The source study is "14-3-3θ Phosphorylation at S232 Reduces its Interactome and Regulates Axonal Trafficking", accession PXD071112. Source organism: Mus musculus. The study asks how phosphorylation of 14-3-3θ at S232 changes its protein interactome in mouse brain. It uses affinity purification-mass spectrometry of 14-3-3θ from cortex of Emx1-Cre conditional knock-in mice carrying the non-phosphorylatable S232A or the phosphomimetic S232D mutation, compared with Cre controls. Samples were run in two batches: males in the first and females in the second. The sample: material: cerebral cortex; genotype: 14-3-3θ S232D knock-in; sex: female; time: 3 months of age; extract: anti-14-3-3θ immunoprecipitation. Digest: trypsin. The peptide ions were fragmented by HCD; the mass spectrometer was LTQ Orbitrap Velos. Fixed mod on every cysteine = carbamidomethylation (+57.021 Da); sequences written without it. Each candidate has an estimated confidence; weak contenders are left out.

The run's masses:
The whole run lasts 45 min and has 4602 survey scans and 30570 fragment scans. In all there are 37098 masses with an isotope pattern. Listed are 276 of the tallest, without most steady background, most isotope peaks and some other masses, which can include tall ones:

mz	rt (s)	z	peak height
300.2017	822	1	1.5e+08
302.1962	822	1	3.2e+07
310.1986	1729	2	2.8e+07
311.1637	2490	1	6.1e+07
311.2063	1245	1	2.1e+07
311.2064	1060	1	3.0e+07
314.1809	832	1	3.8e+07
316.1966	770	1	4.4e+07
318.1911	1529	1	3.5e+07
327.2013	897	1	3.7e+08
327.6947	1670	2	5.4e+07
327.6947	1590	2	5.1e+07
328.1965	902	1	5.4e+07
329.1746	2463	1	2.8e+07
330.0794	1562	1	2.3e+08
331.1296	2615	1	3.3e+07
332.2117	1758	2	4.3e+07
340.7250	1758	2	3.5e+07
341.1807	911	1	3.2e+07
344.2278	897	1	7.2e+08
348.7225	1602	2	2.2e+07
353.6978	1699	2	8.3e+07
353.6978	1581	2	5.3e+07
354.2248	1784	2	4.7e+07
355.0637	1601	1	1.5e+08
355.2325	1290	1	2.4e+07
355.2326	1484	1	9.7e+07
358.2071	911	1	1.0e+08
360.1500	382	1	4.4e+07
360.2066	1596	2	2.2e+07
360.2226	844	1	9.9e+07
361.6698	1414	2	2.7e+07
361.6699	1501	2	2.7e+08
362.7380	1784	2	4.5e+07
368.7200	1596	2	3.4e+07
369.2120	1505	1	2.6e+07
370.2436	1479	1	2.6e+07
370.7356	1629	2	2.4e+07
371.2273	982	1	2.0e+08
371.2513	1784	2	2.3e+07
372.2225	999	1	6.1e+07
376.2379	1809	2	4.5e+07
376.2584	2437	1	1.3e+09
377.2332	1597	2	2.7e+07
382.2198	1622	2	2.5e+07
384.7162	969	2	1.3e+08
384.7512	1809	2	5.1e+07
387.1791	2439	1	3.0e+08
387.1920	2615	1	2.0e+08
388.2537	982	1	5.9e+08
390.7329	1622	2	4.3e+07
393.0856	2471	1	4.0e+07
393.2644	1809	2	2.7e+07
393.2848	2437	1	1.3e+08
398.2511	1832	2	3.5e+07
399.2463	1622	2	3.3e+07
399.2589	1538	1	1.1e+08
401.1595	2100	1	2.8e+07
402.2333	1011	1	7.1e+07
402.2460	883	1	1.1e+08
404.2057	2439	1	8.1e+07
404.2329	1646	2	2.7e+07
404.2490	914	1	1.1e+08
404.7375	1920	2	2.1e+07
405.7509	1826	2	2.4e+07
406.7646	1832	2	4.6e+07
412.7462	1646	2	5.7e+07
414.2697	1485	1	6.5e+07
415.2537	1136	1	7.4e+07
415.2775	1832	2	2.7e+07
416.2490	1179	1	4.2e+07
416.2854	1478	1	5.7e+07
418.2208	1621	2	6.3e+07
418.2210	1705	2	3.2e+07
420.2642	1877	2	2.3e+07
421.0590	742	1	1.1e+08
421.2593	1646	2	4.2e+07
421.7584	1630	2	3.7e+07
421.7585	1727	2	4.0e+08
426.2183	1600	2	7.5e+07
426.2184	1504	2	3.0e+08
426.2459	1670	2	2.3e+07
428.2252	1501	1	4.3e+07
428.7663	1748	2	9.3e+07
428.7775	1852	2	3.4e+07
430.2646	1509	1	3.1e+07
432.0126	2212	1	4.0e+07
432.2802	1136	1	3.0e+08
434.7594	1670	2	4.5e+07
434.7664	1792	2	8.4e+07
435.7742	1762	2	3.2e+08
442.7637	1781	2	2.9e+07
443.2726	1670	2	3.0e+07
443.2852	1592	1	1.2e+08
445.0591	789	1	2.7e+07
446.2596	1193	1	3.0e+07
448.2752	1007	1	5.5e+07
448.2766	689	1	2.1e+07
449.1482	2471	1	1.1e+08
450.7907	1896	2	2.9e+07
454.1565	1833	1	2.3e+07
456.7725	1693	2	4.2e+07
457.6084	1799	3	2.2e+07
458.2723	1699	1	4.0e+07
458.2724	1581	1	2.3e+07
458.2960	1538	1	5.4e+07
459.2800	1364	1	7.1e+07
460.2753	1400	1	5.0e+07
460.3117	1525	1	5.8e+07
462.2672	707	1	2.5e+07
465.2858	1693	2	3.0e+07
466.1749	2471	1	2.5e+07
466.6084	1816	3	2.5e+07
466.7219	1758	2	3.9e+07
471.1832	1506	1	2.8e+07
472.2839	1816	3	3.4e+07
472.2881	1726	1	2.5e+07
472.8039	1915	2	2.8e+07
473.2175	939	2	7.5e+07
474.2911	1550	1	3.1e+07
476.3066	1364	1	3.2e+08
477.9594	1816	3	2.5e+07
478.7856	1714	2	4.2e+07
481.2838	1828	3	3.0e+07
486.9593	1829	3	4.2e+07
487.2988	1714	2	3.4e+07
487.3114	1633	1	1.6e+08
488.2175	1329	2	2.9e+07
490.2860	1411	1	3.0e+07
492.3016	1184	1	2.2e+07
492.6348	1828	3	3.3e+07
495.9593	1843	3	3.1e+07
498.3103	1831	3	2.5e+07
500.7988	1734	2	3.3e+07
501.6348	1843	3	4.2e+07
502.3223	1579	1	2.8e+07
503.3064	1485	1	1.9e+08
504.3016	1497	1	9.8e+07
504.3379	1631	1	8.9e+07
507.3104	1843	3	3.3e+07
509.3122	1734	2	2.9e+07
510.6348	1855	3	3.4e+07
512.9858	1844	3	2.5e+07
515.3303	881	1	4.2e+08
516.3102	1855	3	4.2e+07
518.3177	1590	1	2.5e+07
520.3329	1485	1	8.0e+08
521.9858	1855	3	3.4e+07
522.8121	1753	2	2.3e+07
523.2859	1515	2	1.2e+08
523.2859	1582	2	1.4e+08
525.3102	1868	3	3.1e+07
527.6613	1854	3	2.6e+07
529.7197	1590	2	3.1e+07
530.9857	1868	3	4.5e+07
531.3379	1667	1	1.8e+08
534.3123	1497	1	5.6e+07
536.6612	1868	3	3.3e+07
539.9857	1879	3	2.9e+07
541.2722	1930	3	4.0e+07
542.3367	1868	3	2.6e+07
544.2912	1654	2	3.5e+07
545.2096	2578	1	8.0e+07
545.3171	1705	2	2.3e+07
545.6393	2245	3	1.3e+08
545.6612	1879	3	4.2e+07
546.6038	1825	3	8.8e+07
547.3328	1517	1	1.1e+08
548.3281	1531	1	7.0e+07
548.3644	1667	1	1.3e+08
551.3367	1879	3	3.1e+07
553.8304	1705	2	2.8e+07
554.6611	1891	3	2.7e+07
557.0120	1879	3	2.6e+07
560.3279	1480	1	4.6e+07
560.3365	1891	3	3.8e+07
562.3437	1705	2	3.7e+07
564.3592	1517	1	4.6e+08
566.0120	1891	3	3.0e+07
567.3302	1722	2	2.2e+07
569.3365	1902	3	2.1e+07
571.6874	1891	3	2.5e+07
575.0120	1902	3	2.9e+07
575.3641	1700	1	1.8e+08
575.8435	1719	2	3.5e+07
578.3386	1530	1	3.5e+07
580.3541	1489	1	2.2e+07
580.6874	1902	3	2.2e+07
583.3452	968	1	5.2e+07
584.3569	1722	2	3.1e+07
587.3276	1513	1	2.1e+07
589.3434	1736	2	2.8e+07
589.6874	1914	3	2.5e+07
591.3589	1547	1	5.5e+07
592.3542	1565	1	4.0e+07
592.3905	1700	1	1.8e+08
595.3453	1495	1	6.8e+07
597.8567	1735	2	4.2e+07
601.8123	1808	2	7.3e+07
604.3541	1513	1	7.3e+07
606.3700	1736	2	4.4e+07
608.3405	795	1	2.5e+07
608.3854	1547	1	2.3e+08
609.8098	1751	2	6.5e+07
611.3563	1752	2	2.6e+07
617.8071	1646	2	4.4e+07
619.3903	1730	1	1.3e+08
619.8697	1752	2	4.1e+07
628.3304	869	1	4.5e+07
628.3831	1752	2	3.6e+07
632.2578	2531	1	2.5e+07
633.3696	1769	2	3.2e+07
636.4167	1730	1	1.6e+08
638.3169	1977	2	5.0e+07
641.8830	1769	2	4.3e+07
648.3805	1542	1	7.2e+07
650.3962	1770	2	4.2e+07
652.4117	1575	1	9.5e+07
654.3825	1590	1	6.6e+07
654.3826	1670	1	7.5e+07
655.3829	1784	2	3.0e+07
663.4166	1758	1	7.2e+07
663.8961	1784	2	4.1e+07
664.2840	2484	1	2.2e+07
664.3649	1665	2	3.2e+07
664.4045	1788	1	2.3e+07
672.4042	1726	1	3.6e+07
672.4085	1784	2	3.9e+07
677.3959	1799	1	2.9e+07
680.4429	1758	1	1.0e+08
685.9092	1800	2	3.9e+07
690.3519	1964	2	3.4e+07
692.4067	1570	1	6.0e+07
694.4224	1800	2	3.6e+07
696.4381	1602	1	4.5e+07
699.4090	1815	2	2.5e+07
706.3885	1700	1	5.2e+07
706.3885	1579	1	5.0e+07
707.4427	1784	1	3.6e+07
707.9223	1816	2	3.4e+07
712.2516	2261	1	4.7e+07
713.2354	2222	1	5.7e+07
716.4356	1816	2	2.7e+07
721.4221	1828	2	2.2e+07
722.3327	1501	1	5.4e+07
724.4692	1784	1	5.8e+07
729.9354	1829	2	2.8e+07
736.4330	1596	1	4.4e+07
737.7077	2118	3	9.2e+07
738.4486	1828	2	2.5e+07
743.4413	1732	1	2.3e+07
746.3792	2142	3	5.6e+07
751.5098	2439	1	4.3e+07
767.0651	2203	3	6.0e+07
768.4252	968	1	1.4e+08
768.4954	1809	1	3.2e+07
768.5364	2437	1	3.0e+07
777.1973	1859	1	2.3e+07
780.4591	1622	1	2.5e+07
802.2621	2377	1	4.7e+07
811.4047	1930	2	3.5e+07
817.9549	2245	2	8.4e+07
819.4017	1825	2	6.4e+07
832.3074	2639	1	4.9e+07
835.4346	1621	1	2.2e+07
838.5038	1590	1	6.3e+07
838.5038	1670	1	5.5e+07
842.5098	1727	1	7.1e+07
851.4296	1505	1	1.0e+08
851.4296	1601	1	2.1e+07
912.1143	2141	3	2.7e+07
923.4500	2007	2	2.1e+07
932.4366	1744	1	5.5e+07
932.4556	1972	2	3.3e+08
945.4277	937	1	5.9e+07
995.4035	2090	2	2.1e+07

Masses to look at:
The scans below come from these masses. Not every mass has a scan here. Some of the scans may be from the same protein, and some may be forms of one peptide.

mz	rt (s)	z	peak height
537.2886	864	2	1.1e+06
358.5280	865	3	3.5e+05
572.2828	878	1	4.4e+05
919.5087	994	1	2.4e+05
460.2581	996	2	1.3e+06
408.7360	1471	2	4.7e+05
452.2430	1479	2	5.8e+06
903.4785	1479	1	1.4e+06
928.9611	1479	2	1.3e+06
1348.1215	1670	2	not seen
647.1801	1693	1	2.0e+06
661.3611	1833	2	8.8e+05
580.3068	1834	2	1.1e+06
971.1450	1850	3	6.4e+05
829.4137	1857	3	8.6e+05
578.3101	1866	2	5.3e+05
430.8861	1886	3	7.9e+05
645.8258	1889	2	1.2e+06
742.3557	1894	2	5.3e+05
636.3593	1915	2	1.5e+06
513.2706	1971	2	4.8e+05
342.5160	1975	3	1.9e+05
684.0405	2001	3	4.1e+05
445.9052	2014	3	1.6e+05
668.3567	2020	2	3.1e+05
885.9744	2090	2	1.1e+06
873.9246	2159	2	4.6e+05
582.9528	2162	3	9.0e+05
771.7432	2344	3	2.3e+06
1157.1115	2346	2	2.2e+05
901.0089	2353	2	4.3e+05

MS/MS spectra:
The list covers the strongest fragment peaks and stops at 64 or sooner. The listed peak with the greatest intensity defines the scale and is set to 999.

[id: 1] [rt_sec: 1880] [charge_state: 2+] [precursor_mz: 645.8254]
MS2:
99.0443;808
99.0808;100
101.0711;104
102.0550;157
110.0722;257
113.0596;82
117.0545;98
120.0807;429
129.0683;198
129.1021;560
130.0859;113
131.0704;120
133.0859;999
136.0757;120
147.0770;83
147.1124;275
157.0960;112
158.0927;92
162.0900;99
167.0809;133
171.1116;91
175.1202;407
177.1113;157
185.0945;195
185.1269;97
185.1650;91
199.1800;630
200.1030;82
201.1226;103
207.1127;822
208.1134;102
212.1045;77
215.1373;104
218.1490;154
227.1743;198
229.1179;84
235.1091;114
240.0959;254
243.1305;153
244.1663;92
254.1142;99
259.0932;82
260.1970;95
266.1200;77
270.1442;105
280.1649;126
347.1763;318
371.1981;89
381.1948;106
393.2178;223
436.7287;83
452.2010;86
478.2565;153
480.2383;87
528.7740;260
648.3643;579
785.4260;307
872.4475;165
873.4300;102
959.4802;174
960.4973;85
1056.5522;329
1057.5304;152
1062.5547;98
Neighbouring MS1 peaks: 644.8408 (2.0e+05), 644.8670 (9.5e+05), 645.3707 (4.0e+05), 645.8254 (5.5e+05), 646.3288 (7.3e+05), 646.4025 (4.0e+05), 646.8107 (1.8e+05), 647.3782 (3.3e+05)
Possible sequences:
1. SFPSSHGLTTTR, 0.99
Protein: SRC kinase signaling inhibitor 1 (Srcin1, Q9QWI6)
Peaks accounted for:
a(2): 207.1127
y(6): 648.3643
Imm-F: 120.0807
y(1): 175.1202
y(10): 1056.5522
y(7): 785.4260
y(10)^2: 528.7740
Imm-H: 110.0722
y(7)^2: 393.2178
y(9): 959.4802
y(8): 872.4475
y(4): 478.2565
b(2): 235.1091
y(1)-17: 158.0927
y(8)^2: 436.7287

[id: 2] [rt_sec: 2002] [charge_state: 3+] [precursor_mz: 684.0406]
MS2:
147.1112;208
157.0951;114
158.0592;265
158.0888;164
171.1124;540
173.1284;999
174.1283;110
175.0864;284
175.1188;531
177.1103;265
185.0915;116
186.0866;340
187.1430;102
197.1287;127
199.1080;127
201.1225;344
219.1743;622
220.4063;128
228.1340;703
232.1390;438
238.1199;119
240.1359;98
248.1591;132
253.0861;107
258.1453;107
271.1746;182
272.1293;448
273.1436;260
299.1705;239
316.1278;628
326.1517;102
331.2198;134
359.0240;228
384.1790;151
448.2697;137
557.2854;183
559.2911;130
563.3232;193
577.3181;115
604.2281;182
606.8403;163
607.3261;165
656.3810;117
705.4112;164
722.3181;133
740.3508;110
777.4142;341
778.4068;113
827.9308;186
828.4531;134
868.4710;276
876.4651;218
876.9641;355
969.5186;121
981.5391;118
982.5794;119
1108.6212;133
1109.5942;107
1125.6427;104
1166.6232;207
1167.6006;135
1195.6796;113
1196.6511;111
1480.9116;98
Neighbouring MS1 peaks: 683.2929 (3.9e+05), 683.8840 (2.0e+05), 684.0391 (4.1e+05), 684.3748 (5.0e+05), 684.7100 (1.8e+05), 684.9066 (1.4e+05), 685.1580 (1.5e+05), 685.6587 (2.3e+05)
Possible sequences:
1. LGGAPTGQGVSPSPSAILERR, 0.99
Protein: SRC kinase signaling inhibitor 1 (Srcin1, Q9QWI6)
Peaks accounted for:
b(3): 228.1340
b(2): 171.1124
y(1): 175.1188
y(17)^2 iso1: 876.9641
y(15)^2: 777.4142
int. GGA: 186.0866
b(4): 299.1705
y(17)^2: 876.4651
y(10)^2: 563.3232
y(16)^2: 827.9308
a(4): 271.1746
y(11)^2: 606.8403
y(2): 331.2198
y(10)-17: 1108.6212
y(12)^2: 656.3810
y(10): 1125.6427
Another precursor seems to contribute: TVGQLYKESLTK (2+, m/z 683.88): y(1) 147.1112, b(2) 201.1225, y(2) 248.1591, b(3) 258.1453, y(5) 577.3181, y(6) 705.4112, y(7) 868.4710

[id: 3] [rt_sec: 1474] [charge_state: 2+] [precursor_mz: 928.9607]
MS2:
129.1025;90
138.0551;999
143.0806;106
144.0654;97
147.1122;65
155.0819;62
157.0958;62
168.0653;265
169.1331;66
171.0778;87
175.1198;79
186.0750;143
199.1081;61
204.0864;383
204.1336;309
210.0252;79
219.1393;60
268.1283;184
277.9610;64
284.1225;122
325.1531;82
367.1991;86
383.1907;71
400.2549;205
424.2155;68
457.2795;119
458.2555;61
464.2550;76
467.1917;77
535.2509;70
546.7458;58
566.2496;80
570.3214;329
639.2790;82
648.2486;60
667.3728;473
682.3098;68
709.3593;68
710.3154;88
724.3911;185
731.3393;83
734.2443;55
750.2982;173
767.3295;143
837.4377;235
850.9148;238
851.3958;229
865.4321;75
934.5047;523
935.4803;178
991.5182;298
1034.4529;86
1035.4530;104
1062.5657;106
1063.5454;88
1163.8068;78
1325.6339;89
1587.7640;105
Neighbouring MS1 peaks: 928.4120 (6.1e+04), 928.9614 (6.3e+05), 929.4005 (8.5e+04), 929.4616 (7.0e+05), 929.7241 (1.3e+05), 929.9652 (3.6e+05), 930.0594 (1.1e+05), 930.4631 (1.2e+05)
Possible sequences:
1. VGP[Oxidation]P[Oxidation]GPSGNAGPP[Oxidation]GPP[Oxidation]GPVGK, 0.65
2. VGPP[Oxidation]GP[Oxidation]SGNAGPP[Oxidation]GPP[Oxidation]GPVGK, 0.05
The site of the modification is ambiguous.
Protein: Collagen alpha-1(I) chain (Col1a1, P11087), if the peptide is right
Fragments explained for the leading candidate:
y(10): 934.5047
y(7): 667.3728
y(6): 570.3214
y(2): 204.1336
y(11): 991.5182
y(19)^2: 850.9148
y(9): 837.4377
y(4): 400.2549
y(8): 724.3911
int. P[Oxidation]GP: 268.1283
int. GP[Oxidation]P[Oxidation]: 284.1225
y(5): 457.2795
y(12): 1062.5657
int. GP[Oxidation]-28: 143.0806
y(18): 1587.7640
a(2): 129.1025
int. GP[Oxidation]: 171.0778
int. P[Oxidation]GPV: 367.1991
b(4): 383.1907
int. PP[Oxidation]GPP[Oxidation]G: 535.2509
int. P[Oxidation]GPVG: 424.2155
y(16)^2: 709.3593
y(1): 147.1122
int. GP: 155.0819
b(2): 157.0958

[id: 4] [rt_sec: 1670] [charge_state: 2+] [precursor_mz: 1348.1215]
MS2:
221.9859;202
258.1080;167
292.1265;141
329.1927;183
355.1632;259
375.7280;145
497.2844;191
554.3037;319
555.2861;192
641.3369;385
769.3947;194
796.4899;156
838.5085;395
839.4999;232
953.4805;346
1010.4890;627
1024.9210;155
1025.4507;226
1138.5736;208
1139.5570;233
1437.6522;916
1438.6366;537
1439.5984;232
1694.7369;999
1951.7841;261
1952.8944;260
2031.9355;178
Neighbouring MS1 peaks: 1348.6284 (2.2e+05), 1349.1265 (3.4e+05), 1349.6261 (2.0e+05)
Possible sequences:
1. GFSGLQGPP[Oxidation]GSP[Oxidation]GSP[Oxidation]GEQGPSGASGPAGPR, 0.35
Protein: Collagen alpha-1(I) chain (Col1a1, P11087), if the peptide is right
Peaks accounted for:
y(16): 1437.6522
y(12): 1010.4890
y(7): 641.3369
y(11): 953.4805
y(6): 554.3037
int. PP[Oxidation]GS: 355.1632
y(13): 1138.5736
y(9): 769.3947
y(5): 497.2844
y(3): 329.1927
int. EQ: 258.1080
b(3): 292.1265

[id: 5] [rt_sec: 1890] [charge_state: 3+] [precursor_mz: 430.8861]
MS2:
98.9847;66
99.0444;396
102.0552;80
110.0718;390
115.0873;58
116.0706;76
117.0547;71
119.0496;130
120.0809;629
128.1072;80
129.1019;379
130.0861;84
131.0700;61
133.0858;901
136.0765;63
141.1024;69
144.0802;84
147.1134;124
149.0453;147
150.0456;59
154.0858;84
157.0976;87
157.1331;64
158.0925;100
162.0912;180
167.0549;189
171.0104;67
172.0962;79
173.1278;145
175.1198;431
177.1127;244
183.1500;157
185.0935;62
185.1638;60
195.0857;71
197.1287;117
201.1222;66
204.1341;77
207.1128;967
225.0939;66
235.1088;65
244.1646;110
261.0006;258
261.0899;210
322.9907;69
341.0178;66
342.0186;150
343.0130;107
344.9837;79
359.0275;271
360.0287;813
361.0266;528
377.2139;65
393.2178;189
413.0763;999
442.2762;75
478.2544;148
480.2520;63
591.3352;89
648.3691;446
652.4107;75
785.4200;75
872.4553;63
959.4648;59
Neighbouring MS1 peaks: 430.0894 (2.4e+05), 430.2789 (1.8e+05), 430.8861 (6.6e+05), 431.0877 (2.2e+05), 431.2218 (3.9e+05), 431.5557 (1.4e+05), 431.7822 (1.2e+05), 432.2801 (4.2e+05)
The same neutral mass as scan 1, at another charge and at about the same time. Shared peaks include scan 1's b(2), y(1), y(4), y(6), y(7), y(7)^2 and y(8).
Possible sequences:
1. SFPSSHGLTTTR, 0.99
Protein: SRC kinase signaling inhibitor 1 (Srcin1, Q9QWI6)
Peaks accounted for:
a(2): 207.1128
Imm-F: 120.0809
y(6): 648.3691
y(1): 175.1198
Imm-H: 110.0718
y(7)^2: 393.2178
y(4): 478.2544
y(1)-17: 158.0925
y(5): 591.3352
y(7): 785.4200
b(2): 235.1088
y(3): 377.2139
y(9)^2: 480.2520
y(8): 872.4553

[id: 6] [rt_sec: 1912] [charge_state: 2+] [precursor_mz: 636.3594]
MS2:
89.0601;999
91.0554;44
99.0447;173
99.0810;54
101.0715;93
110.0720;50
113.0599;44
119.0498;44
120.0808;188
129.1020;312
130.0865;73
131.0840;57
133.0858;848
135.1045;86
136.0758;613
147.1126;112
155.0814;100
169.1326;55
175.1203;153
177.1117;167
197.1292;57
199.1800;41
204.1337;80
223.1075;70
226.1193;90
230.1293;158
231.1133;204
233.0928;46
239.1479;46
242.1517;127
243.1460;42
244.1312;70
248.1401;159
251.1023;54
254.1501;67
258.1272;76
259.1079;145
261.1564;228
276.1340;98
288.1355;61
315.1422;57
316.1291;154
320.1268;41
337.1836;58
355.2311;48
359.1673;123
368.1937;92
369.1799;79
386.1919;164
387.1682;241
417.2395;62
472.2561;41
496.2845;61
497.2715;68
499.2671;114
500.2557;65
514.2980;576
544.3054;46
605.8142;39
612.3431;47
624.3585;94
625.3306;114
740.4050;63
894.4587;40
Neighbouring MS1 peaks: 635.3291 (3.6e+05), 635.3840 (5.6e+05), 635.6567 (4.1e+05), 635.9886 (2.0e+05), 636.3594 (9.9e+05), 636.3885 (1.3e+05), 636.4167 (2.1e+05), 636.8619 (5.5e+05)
Possible sequences:
1. QFGALLQPGVNK, 0.90
Protein: Potassium/sodium hyperpolarization-activated cyclic nucleotide-gated channel 2 (Hcn2, O88703)
Peaks accounted for:
y(5): 514.2980
y(1)-18: 129.1020
b(4)-17: 387.1682
y(2): 261.1564
Imm-F: 120.0808
a(2): 248.1401
b(3)-17: 316.1291
b(2)-17: 259.1079
int. GAL: 242.1517
y(6)-17: 625.3306
b(5)-18: 499.2671
y(1): 147.1126
b(2): 276.1340
a(1): 101.0715
int. PGVN: 368.1937
y(1)-17: 130.0865
y(2)-17: 244.1312
y(5)-17: 497.2715
int. PGV: 254.1501
b(7)-18: 740.4050
b(3)-18: 315.1422
int. LLQ: 355.2311
y(2)-18: 243.1460

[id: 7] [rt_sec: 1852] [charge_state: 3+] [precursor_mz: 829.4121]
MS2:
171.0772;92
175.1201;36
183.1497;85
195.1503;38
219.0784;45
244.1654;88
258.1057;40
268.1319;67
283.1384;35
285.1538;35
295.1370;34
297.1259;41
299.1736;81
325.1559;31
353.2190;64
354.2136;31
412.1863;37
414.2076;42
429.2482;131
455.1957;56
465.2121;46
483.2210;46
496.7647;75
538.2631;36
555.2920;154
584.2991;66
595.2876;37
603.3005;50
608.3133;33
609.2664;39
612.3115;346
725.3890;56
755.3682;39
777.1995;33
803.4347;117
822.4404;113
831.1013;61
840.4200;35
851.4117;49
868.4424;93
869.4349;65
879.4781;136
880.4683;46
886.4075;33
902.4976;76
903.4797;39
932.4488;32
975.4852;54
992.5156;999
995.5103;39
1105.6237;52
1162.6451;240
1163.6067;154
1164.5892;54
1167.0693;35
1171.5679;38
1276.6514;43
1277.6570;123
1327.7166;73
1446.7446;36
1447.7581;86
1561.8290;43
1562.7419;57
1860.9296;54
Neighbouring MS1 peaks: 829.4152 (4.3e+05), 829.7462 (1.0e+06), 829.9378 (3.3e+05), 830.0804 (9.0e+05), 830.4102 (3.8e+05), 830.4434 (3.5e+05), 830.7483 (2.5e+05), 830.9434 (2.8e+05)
Possible sequences:
1. GPP[Oxidation]GSAGSP[Oxidation]GKDGLNGLP[Oxidation]GPIGP[Oxidation]P[Oxidation]GPR, 0.20
2. GPP[Oxidation]GSAGSP[Oxidation]GKDGLNGLP[Oxidation]GPIGPP[Oxidation]GP[Oxidation]R, 0.20
3. GP[Oxidation]PGSAGSP[Oxidation]GKDGLNGLP[Oxidation]GPIGP[Oxidation]P[Oxidation]GPR, 0.15
4. GP[Oxidation]PGSAGSP[Oxidation]GKDGLNGLP[Oxidation]GPIGPP[Oxidation]GP[Oxidation]R, 0.15
The site of the modification is ambiguous.
Protein: Collagen alpha-1(I) chain (Col1a1, P11087), if the peptide is right
Fragments explained for the leading candidate:
y(10): 992.5156
y(6): 612.3115
y(5): 555.2920
y(9): 879.4781
y(8): 822.4404
int. P[Oxidation]G: 171.0772
int. P[Oxidation]GK: 299.1736
y(10)^2: 496.7647
b(3): 268.1319
y(7): 725.3890
y(10)-17: 975.4852
b(6)-18: 465.2121
b(6): 483.2210
y(13): 1276.6514
b(8)-18: 609.2664
y(6)-17: 595.2876
b(5): 412.1863
y(5)-17: 538.2631
y(1): 175.1201
y(15): 1446.7446
b(4): 325.1559

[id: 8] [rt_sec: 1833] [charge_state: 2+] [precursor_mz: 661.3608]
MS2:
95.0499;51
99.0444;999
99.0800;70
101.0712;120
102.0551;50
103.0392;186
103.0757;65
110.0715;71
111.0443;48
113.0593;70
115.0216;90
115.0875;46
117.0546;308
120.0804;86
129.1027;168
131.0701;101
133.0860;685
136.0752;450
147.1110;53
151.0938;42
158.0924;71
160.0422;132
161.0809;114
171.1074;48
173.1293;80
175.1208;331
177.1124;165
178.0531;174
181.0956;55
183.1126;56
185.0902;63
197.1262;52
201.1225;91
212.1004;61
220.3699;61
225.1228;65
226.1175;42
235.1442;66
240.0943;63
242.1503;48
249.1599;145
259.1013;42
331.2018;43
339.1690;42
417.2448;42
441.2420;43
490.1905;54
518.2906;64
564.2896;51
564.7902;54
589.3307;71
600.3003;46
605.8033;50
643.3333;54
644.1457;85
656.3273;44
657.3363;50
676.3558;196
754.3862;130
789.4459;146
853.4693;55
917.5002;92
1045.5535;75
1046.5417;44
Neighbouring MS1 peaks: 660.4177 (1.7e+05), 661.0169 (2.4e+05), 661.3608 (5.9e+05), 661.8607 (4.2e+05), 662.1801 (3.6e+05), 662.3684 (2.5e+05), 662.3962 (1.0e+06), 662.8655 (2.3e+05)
Possible sequences:
1. IYQQLSATLER, 0.99
Protein: HECT-type E3 ubiquitin transferase (Herc1, E9PZP8)
Peaks accounted for:
Imm-Y: 136.0752
y(1): 175.1208
y(6): 676.3558
y(7): 789.4459
a(2): 249.1599
Imm-Q: 101.0712
y(8): 917.5002
y(9): 1045.5535
y(5): 589.3307
y(1)-17: 158.0924
y(4): 518.2906
Imm-E: 102.0551
y(3): 417.2448

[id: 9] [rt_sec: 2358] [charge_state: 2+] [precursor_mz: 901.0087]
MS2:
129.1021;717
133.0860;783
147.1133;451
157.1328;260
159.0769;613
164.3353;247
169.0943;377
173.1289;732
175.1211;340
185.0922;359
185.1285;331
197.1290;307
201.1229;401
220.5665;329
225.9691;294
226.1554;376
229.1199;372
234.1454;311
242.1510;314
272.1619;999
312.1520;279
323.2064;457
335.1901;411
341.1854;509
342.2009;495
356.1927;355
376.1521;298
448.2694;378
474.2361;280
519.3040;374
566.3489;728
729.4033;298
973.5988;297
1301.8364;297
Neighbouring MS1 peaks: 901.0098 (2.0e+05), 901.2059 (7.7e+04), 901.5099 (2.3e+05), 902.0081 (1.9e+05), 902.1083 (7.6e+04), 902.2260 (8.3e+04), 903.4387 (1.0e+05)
Possible sequences:
1. SALLDSIQNLQVALTSK, 0.85
Protein: Collagen alpha-3(VI) chain (Col6a3, E9PWQ3)
Peaks accounted for:
b(3): 272.1619
y(1)-18: 129.1021
b(2): 159.0769
int. LLD: 342.2009
y(1): 147.1133
y(3): 335.1901
y(4): 448.2694
y(5): 519.3040
int. IQN: 356.1927
y(2): 234.1454
y(7)-17: 729.4033

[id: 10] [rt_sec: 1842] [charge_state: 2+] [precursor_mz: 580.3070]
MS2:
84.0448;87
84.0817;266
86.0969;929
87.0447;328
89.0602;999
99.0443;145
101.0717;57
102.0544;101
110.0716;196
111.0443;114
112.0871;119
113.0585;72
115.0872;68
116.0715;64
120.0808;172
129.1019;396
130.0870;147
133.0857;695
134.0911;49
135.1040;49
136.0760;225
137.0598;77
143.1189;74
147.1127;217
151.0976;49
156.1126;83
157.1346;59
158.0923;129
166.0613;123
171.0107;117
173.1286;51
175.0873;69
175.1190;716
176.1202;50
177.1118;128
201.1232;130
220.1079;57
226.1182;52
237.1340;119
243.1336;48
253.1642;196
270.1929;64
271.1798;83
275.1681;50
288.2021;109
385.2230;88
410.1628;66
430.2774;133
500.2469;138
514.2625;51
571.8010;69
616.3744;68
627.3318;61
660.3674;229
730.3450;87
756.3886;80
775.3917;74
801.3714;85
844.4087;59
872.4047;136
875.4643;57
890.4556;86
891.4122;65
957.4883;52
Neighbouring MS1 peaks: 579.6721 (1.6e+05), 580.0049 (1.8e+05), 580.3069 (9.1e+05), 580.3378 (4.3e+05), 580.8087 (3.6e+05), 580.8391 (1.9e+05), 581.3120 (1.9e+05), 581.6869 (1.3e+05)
Possible sequences:
1. LRDDTEAAIR, 0.99
Protein: Neurofilament medium polypeptide (Nefm, P08553)
Peaks accounted for:
Imm-L/I: 86.0969
y(1): 175.1190
y(6): 660.3674
b(2)-17: 253.1642
b(4): 500.2469
b(8): 872.4047
y(4): 430.2774
y(1)-17: 158.0923
Imm-R-17: 112.0871
y(2): 288.2021
Imm-E: 102.0544
b(3): 385.2230
b(6): 730.3450
Imm-E-18: 84.0448
b(7): 801.3714
y(2)-17: 271.1798
y(7): 775.3917
precursor-17^2: 571.8010
b(2): 270.1929
y(1) iso1: 176.1202

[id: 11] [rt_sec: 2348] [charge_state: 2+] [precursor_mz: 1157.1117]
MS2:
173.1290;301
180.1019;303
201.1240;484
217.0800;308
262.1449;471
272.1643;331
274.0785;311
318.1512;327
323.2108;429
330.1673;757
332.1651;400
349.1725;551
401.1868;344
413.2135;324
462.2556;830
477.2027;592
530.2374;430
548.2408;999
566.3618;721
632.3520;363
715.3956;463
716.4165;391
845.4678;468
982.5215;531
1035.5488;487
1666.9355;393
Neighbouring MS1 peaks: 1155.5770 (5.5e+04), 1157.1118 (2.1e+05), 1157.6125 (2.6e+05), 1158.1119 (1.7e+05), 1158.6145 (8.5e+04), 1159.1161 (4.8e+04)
Possible sequences:
1. TDLM[Oxidation]AVTLAQSLAHNVGIISDK, 0.99
Protein: Disintegrin and metalloproteinase domain-containing protein 22 (Adam22, Q9R1V6)
Peaks accounted for:
b(5): 548.2408
y(4): 462.2556
b(3): 330.1673
b(4): 477.2027
y(3): 349.1725
y(9): 982.5215
y(10)-18: 1035.5488
int. VT: 201.1240
y(2): 262.1449
y(8): 845.4678
b(5)-18: 530.2374
int. LM[Oxidation]A: 332.1651
y(16): 1666.9355
y(6): 632.3520
int. M[Oxidation]AV: 318.1512
b(2): 217.0800
int. VT-28: 173.1290

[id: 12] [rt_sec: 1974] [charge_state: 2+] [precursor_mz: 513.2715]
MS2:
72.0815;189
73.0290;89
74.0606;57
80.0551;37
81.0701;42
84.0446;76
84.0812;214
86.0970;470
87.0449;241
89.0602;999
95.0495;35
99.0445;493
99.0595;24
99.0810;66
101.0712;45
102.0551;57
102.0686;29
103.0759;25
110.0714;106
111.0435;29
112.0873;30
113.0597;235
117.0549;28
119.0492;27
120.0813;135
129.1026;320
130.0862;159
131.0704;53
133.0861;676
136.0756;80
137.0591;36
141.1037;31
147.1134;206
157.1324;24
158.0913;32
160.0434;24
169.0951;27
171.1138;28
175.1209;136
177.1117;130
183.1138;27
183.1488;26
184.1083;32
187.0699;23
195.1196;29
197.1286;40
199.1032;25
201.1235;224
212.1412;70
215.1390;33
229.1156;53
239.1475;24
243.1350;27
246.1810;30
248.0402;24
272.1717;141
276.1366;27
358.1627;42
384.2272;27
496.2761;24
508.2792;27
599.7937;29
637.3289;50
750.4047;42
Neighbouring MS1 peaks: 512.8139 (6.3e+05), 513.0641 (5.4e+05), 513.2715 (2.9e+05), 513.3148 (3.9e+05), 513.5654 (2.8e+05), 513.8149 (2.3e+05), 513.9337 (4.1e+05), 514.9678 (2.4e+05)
Possible sequences:
1. M[Oxidation]KLEDFVK, 0.99
Protein: IQ motif and SEC7 domain-containing protein 1 (Iqsec1, Q8R0S2)
Peaks accounted for:
Imm-L/I: 86.0970
y(1)-18: 129.1026
Imm-K-17: 84.0812
y(1): 147.1134
Imm-V: 72.0815
y(1)-17: 130.0862
Imm-F: 120.0813
Imm-E-18: 84.0446
b(2)-64: 212.1412
Imm-E: 102.0551
y(5): 637.3289
y(6): 750.4047
y(2): 246.1810
b(2): 276.1366
y(4): 508.2792

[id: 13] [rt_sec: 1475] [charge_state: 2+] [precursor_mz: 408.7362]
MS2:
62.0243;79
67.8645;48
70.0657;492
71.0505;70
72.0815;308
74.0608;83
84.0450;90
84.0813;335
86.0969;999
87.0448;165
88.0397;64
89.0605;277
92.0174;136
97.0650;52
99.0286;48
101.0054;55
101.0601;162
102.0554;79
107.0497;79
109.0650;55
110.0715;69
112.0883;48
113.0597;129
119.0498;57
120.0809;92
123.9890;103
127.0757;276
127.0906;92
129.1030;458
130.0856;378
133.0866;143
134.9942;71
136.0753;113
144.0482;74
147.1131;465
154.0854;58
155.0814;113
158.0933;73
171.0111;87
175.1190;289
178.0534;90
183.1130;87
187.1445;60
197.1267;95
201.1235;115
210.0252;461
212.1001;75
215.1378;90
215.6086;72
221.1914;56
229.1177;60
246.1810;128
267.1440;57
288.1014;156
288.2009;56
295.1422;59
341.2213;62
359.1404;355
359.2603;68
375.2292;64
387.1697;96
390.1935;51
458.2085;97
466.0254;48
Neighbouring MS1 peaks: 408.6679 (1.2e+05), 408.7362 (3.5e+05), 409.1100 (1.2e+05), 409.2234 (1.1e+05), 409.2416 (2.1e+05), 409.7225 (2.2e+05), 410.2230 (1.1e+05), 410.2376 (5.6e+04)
Possible sequences:
1. [Delta:H(2)C(2)]-AGGM[Oxidation]VLVK, 0.90
Protein: SRC kinase signaling inhibitor 1 (Srcin1, Q9QWI6)
Peaks accounted for:
Imm-L/I: 86.0969
a(1): 70.0657
y(1): 147.1131
y(1)-18: 129.1030
y(1)-17: 130.0856
b(4): 359.1404
Imm-K-17: 84.0813
Imm-V: 72.0815
y(2): 246.1810
b(2): 155.0814
b(5): 458.2085
b(3): 212.1001
y(3): 359.2603
b(4)-64: 295.1422

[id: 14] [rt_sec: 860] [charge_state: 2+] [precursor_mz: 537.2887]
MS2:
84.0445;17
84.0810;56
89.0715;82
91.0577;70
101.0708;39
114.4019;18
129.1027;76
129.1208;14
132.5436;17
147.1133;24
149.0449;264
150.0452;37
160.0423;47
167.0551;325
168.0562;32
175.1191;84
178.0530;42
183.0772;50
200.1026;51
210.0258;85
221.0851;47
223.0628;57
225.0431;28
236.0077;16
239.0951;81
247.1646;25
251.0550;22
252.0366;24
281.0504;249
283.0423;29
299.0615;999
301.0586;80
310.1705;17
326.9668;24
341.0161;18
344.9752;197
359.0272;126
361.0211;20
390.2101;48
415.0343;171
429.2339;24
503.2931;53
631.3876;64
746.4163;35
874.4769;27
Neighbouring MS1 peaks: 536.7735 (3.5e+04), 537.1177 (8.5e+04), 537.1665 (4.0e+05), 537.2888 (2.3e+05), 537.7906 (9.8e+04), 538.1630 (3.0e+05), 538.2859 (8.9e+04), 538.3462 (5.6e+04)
Possible sequences:
1. AQQDKLNTR, 0.90
Protein: Spectrin beta chain, non-erythrocytic 1 (Sptbn1, Q62261)
Peaks accounted for:
y(1): 175.1191
y(5): 631.3876
Imm-K-17: 84.0810
y(4): 503.2931
b(2): 200.1026
b(2)-17: 183.0772
y(3): 390.2101
Imm-Q: 101.0708
y(6): 746.4163
y(7): 874.4769
Imm-Q-17: 84.0445

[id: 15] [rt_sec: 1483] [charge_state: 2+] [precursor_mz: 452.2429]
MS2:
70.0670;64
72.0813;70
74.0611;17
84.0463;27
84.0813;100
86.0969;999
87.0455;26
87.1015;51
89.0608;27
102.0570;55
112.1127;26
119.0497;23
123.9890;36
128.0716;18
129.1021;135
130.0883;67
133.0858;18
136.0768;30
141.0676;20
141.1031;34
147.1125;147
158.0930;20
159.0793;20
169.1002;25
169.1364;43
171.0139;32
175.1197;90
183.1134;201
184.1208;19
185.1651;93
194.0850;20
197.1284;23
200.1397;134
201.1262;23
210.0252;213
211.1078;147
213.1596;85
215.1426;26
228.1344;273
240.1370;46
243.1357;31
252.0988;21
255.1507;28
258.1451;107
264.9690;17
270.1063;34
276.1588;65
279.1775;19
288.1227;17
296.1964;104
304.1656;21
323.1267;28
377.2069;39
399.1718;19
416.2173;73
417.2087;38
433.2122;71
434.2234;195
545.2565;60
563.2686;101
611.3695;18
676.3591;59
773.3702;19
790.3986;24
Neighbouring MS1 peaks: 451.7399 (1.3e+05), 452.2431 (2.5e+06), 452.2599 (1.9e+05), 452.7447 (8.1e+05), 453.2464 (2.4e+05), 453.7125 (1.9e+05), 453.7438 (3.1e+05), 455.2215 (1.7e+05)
Possible sequences:
1. LNIEGTEK, 0.99
Protein: Disintegrin and metalloproteinase domain-containing protein 22 (Adam22, Q9R1V6)
Peaks accounted for:
Imm-L/I: 86.0969
b(2): 228.1344
y(4): 434.2234
y(1): 147.1125
b(2)-17: 211.1078
y(1)-18: 129.1021
a(2): 200.1397
y(2)-18: 258.1451
y(5): 563.2686
Imm-K-17: 84.0813
y(4)-18: 416.2173
y(1)-17: 130.0883
y(2): 276.1588
y(5)-18: 545.2565
y(6): 676.3591
Imm-E: 102.0570
Imm-L/I iso1: 87.1015
y(3): 377.2069
int. IE: 243.1357
y(7): 790.3986
y(7)-17: 773.3702
Imm-T: 74.0611
int. EGT: 288.1227

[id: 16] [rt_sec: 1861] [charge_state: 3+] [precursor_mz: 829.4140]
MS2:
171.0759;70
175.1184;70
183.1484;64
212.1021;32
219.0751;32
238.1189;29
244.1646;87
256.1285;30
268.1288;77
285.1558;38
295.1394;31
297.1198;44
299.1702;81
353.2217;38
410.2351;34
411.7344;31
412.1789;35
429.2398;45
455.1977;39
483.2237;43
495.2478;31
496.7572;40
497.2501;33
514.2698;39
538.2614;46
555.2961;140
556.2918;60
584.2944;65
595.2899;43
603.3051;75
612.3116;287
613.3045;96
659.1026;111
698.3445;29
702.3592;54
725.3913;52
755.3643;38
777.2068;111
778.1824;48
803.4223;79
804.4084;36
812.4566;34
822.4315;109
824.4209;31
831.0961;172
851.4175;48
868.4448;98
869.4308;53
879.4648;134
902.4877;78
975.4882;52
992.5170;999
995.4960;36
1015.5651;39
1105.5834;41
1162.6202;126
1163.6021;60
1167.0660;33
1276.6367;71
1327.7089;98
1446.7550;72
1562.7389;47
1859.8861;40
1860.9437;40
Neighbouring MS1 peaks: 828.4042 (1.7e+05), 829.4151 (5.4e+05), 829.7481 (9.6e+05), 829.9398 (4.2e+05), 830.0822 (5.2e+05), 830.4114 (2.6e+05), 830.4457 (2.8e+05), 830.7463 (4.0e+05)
Possible sequences:
1. GPP[Oxidation]GSAGSP[Oxidation]GKDGLNGLP[Oxidation]GPIGPP[Oxidation]GP[Oxidation]R, 0.20
2. GPP[Oxidation]GSAGSP[Oxidation]GKDGLNGLP[Oxidation]GPIGP[Oxidation]P[Oxidation]GPR, 0.20
3. GP[Oxidation]PGSAGSP[Oxidation]GKDGLNGLP[Oxidation]GPIGPP[Oxidation]GP[Oxidation]R, 0.15
4. GP[Oxidation]PGSAGSP[Oxidation]GKDGLNGLP[Oxidation]GPIGP[Oxidation]P[Oxidation]GPR, 0.15
The site of the modification is ambiguous.
Protein: Collagen alpha-1(I) chain (Col1a1, P11087), if the peptide is right
Fragments explained for the leading candidate:
y(10): 992.5170
y(6): 612.3116
y(5): 555.2961
y(9): 879.4648
y(12): 1162.6202
y(8): 822.4315
int. P[Oxidation]GK: 299.1702
b(3): 268.1288
y(15): 1446.7550
y(1): 175.1184
int. P[Oxidation]G: 171.0759
y(7): 725.3913
y(10)-17: 975.4882
y(5)-17: 538.2614
b(6): 483.2237
y(6)-17: 595.2899
y(11): 1105.5834
y(10)^2: 496.7572
int. GLN: 285.1558
b(5): 412.1789
y(8)^2: 411.7344

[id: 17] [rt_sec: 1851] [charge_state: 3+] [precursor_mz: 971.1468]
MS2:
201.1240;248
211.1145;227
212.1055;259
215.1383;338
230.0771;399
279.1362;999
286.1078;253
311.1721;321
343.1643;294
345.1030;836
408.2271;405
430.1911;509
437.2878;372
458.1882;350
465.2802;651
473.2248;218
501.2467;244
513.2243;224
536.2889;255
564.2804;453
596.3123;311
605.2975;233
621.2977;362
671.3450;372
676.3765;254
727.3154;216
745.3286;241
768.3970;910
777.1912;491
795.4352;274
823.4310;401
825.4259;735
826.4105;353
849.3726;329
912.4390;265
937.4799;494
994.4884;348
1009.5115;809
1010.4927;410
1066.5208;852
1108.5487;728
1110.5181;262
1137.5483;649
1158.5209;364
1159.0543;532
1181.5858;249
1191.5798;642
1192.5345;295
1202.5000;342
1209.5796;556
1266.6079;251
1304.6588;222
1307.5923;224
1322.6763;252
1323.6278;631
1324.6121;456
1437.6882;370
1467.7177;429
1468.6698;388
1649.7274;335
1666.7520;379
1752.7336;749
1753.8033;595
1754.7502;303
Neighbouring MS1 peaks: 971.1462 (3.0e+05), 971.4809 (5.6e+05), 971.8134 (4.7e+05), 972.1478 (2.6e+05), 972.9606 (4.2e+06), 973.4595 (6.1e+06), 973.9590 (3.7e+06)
Possible sequences:
1. GLTGPIGPP[Oxidation]GP[Oxidation]AGAP[Oxidation]GDKGEAGPSGPP[Oxidation]GPTGAR, 0.10
2. GLTGPIGP[Oxidation]P[Oxidation]GPAGAP[Oxidation]GDKGEAGPSGPP[Oxidation]GPTGAR, 0.10
3. GLTGP[Oxidation]IGPP[Oxidation]GPAGAP[Oxidation]GDKGEAGPSGPP[Oxidation]GPTGAR, 0.10
The site of the modification is ambiguous.
Protein: Collagen alpha-1(I) chain (Col1a1, P11087), if the peptide is right
Fragments explained for the leading candidate:
y(8): 768.3970
y(12): 1066.5208
y(11): 1009.5115
y(9): 825.4259
y(13): 1137.5483
y(15): 1323.6278
int. DKGE: 430.1911
b(31)-18^2: 1324.6121
b(5)-18: 408.2271
y(7): 671.3450
b(4)-18: 311.1721
y(10): 912.4390
y(14): 1266.6079

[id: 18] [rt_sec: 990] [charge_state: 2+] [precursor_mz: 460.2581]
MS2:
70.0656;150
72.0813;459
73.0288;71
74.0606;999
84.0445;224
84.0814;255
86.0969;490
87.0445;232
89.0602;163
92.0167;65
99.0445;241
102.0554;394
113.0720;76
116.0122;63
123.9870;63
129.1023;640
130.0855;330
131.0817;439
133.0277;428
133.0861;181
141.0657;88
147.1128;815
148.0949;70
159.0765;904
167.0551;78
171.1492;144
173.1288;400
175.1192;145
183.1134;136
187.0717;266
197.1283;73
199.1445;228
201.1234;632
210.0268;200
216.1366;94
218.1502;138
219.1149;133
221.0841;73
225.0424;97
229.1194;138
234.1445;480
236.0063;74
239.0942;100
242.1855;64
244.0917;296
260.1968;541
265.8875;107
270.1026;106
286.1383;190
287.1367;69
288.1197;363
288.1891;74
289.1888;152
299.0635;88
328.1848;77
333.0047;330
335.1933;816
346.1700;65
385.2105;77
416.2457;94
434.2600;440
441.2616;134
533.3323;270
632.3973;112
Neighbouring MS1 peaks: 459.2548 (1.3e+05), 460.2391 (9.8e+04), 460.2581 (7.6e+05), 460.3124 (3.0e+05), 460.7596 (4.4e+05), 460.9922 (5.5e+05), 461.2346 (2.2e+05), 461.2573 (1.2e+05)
Possible sequences:
1. TGEVVVTSK, 0.99
Protein: SRC kinase signaling inhibitor 1 (Srcin1, Q9QWI6)
Peaks accounted for:
a(1): 74.0606
b(2): 159.0765
y(3): 335.1933
y(1): 147.1128
y(1)-18: 129.1023
int. VT: 201.1234
y(2): 234.1445
Imm-V: 72.0813
y(4): 434.2600
a(2): 131.0817
int. VT-28: 173.1288
Imm-E: 102.0554
b(3): 288.1197
y(1)-17: 130.0855
y(5): 533.3323
int. GE: 187.0717
Imm-K-17: 84.0814
int. VV: 199.1445
Imm-E-18: 84.0445
int. GEV: 286.1383
int. VV-28: 171.1492
int. EV: 229.1194
int. VT-18: 183.1134
y(6): 632.3973
y(2)-18: 216.1366
y(4)-18: 416.2457
b(2)-18: 141.0657
int. EVV: 328.1848
int. GEVV: 385.2105

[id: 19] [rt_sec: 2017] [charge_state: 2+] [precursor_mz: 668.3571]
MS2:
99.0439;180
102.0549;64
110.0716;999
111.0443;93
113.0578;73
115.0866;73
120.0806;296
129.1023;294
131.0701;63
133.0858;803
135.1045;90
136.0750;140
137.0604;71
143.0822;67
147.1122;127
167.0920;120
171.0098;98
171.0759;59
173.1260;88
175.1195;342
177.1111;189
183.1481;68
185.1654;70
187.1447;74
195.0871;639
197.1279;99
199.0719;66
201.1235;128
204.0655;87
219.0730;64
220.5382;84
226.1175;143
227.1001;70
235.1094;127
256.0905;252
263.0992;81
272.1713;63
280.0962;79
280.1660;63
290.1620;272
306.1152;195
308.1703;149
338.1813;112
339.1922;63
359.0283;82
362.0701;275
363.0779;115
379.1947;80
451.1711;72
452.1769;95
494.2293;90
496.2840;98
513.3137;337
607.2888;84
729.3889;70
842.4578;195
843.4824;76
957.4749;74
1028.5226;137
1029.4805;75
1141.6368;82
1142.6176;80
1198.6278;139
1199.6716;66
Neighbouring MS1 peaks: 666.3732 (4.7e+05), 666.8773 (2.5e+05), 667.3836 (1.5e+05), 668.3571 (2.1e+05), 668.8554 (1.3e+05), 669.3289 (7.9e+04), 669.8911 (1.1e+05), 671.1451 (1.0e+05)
Possible sequences:
1. HGLADLSEPQLR, 0.99
Protein: HECT-type E3 ubiquitin transferase (Herc1, E9PZP8)
Peaks accounted for:
Imm-H: 110.0716
b(2): 195.0871
y(1): 175.1195
y(4): 513.3137
b(3)-18: 290.1620
y(7): 842.4578
b(3): 308.1703
y(11): 1198.6278
y(9): 1028.5226
a(2): 167.0920
y(4)-17: 496.2840
b(5): 494.2293
y(10): 1141.6368
y(6): 729.3889
Imm-E: 102.0549

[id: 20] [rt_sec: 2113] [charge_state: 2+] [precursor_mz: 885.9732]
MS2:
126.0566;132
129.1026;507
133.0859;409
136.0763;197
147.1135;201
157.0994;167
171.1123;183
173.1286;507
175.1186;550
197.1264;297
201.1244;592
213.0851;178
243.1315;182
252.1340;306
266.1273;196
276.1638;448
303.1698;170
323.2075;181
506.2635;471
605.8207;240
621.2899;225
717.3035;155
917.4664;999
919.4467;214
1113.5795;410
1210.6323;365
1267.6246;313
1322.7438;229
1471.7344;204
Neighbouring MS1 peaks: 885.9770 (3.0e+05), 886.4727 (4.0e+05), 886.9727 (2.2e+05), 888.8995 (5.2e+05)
Possible sequences:
1. SLVGFGPPVPAKDTETR, 0.99
Protein: SRC kinase signaling inhibitor 1 (Srcin1, Q9QWI6)
Peaks accounted for:
y(8): 917.4664
b(2): 201.1244
y(1): 175.1186
a(2): 173.1286
y(4): 506.2635
y(2): 276.1638
y(10): 1113.5795
y(11): 1210.6323
int. GPP: 252.1340
int. PV: 197.1264
y(11)^2: 605.8207
y(5): 621.2899
y(14): 1471.7344

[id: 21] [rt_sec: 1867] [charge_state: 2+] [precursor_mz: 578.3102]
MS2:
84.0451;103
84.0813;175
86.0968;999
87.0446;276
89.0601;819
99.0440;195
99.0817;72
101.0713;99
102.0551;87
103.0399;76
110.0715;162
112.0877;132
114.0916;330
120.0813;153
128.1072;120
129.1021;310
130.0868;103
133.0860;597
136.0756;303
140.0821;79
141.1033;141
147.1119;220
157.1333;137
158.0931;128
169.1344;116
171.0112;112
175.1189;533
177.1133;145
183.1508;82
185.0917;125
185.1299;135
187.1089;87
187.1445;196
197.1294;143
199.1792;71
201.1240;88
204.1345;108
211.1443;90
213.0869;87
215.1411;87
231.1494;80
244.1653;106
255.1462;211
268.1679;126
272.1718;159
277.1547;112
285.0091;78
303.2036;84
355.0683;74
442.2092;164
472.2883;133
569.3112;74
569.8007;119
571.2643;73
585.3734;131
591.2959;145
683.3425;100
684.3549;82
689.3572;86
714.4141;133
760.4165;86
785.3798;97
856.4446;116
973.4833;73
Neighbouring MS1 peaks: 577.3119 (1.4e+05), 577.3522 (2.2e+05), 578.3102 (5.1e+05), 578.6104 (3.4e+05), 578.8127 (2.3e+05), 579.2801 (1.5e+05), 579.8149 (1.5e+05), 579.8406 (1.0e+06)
Possible sequences:
1. [Delta:H(2)C(2)]-RGSDELTVPR, 0.85
Protein: SRC kinase signaling inhibitor 1 (Srcin1, Q9QWI6)
Peaks accounted for:
Imm-L/I: 86.0968
y(1): 175.1189
y(2)-17: 255.1462
b(4): 442.2092
y(2): 272.1718
y(6): 714.4141
y(4): 472.2883
Imm-R-17: 112.0877
y(5): 585.3734
y(1)-17: 158.0931
precursor-17^2: 569.8007
Imm-E-18: 84.0451
b(7): 785.3798
Imm-E: 102.0551

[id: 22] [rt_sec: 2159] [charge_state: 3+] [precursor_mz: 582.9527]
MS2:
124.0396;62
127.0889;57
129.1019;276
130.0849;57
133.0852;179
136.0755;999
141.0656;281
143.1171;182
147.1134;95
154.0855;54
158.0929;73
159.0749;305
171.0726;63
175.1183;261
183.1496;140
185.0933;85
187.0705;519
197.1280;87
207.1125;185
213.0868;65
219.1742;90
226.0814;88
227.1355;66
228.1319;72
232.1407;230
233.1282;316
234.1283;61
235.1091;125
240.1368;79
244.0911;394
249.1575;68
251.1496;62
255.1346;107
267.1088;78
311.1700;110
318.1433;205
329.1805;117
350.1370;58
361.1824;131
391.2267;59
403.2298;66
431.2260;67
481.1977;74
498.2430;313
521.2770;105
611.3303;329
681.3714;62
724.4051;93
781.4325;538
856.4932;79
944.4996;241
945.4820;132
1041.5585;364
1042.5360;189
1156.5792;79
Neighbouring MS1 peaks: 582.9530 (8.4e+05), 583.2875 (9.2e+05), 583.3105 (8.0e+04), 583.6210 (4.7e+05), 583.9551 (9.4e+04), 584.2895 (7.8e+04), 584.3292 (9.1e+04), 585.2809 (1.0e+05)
Possible sequences:
1. GEGLYADPYGLLHEGR, 0.99
Protein: SRC kinase signaling inhibitor 1 (Srcin1, Q9QWI6)
Peaks accounted for:
Imm-Y: 136.0755
y(7): 781.4325
b(2): 187.0705
b(3): 244.0911
y(9): 1041.5585
y(5): 611.3303
y(4): 498.2430
a(2): 159.0749
y(1): 175.1183
y(8): 944.4996
y(2): 232.1407
int. PYG: 318.1433
int. YA-28: 207.1125
y(3): 361.1824
int. YA: 235.1091
y(9)^2: 521.2770
y(6): 724.4051
b(3)-18: 226.0814
int. DP-28: 185.0933
y(10): 1156.5792
int. HE: 267.1088
y(1)-17: 158.0929
int. PYGL: 431.2260
int. DP: 213.0868
int. PYGLLH: 681.3714
int. LH: 251.1496
y(7)^2: 391.2267
int. YAD: 350.1370

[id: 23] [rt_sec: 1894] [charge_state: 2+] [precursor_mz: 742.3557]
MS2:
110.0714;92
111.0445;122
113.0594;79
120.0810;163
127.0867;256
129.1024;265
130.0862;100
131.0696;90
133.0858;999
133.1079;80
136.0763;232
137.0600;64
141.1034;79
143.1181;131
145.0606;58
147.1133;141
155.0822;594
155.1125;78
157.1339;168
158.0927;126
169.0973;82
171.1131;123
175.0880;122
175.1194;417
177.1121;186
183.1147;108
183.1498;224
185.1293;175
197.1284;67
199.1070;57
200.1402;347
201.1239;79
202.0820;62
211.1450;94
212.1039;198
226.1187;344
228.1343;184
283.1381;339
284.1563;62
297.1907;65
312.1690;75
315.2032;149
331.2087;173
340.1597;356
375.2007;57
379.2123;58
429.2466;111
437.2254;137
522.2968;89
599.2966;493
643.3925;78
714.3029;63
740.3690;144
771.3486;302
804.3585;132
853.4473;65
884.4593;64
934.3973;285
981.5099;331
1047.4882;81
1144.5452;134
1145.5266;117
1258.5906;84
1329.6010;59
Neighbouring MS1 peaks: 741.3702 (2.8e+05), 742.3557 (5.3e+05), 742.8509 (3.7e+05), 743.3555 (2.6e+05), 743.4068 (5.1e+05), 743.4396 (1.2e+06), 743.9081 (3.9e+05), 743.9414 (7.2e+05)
Possible sequences:
1. [Delta:H(2)C(2)]-AGAGGPLYGDGYGFR, 0.90
Protein: a variant or close relative of SRC kinase signaling inhibitor 1 (Srcin1, Q9QWI6)
Peaks accounted for:
b(2): 155.0822
y(5): 599.2966
y(1): 175.1194
b(5): 340.1597
b(3): 226.1187
b(4): 283.1381
y(7): 771.3486
y(8): 934.3973
a(2): 127.0867
Imm-Y: 136.0763
int. GGP: 212.1039
Imm-F: 120.0810
y(10): 1144.5452
y(1)-17: 158.0927
y(12): 1258.5906
y(9): 1047.4882
a(5): 312.1690
y(13): 1329.6010
y(3): 379.2123

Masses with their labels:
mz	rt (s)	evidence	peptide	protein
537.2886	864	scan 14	AQQDKLNTR	Sptbn1
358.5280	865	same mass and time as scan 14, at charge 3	AQQDKLNTR	Sptbn1
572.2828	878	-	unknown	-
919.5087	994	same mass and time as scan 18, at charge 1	TGEVVVTSK	Srcin1
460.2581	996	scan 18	TGEVVVTSK	Srcin1
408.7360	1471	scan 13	[Delta:H(2)C(2)]-AGGM[Oxidation]VLVK	Srcin1
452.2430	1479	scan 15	LNIEGTEK	Adam22
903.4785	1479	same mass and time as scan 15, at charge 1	LNIEGTEK	Adam22
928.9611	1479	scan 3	VGP[Oxidation]P[Oxidation]GPSGNAGPP[Oxidation]GPP[Oxidation]GPVGK (uncertain)	Col1a1, if the peptide is right
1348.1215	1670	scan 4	GFSGLQGPP[Oxidation]GSP[Oxidation]GSP[Oxidation]GEQGPSGASGPAGPR (only a guess)	Col1a1, if the peptide is right
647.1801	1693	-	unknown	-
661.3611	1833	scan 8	IYQQLSATLER	Herc1
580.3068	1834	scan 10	LRDDTEAAIR	Nefm
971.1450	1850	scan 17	GLTGPIGPP[Oxidation]GP[Oxidation]AGAP[Oxidation]GDKGEAGPSGPP[Oxidation]GPTGAR (only a guess)	Col1a1, if the peptide is right
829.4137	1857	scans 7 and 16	GPP[Oxidation]GSAGSP[Oxidation]GKDGLNGLP[Oxidation]GPIGPP[Oxidation]GP[Oxidation]R (only a guess)	Col1a1, if the peptide is right
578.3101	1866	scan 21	[Delta:H(2)C(2)]-RGSDELTVPR	Srcin1
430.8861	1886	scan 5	SFPSSHGLTTTR	Srcin1
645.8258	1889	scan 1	SFPSSHGLTTTR	Srcin1
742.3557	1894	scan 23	[Delta:H(2)C(2)]-AGAGGPLYGDGYGFR	a variant or close relative of Srcin1
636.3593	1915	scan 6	QFGALLQPGVNK	Hcn2
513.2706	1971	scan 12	M[Oxidation]KLEDFVK	Iqsec1
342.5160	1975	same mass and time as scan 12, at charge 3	M[Oxidation]KLEDFVK	Iqsec1
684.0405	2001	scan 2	LGGAPTGQGVSPSPSAILERR	Srcin1
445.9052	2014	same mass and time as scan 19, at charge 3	HGLADLSEPQLR	Herc1
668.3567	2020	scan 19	HGLADLSEPQLR	Herc1
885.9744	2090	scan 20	SLVGFGPPVPAKDTETR	Srcin1
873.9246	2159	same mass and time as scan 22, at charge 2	GEGLYADPYGLLHEGR	Srcin1
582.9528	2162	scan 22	GEGLYADPYGLLHEGR	Srcin1
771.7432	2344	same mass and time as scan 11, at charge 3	TDLM[Oxidation]AVTLAQSLAHNVGIISDK	Adam22
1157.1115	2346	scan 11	TDLM[Oxidation]AVTLAQSLAHNVGIISDK	Adam22
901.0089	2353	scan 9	SALLDSIQNLQVALTSK	Col6a3

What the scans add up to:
- Scans 1, 2, 5, 13, 18, 20, 21, 22 and 23: 8 peptides of SRC kinase signaling inhibitor 1 (Srcin1, Q9QWI6) or of its close relatives.
- Scans 8 and 19: 2 peptides of HECT-type E3 ubiquitin transferase (Herc1, E9PZP8). These scans cover residues 1728-1738 and 2284-2295 of its 4859 residues.
- Scans 11 and 15: 2 peptides of Disintegrin and metalloproteinase domain-containing protein 22 (Adam22, Q9R1V6). These scans cover residues 361-382 and 571-578 of its 904 residues.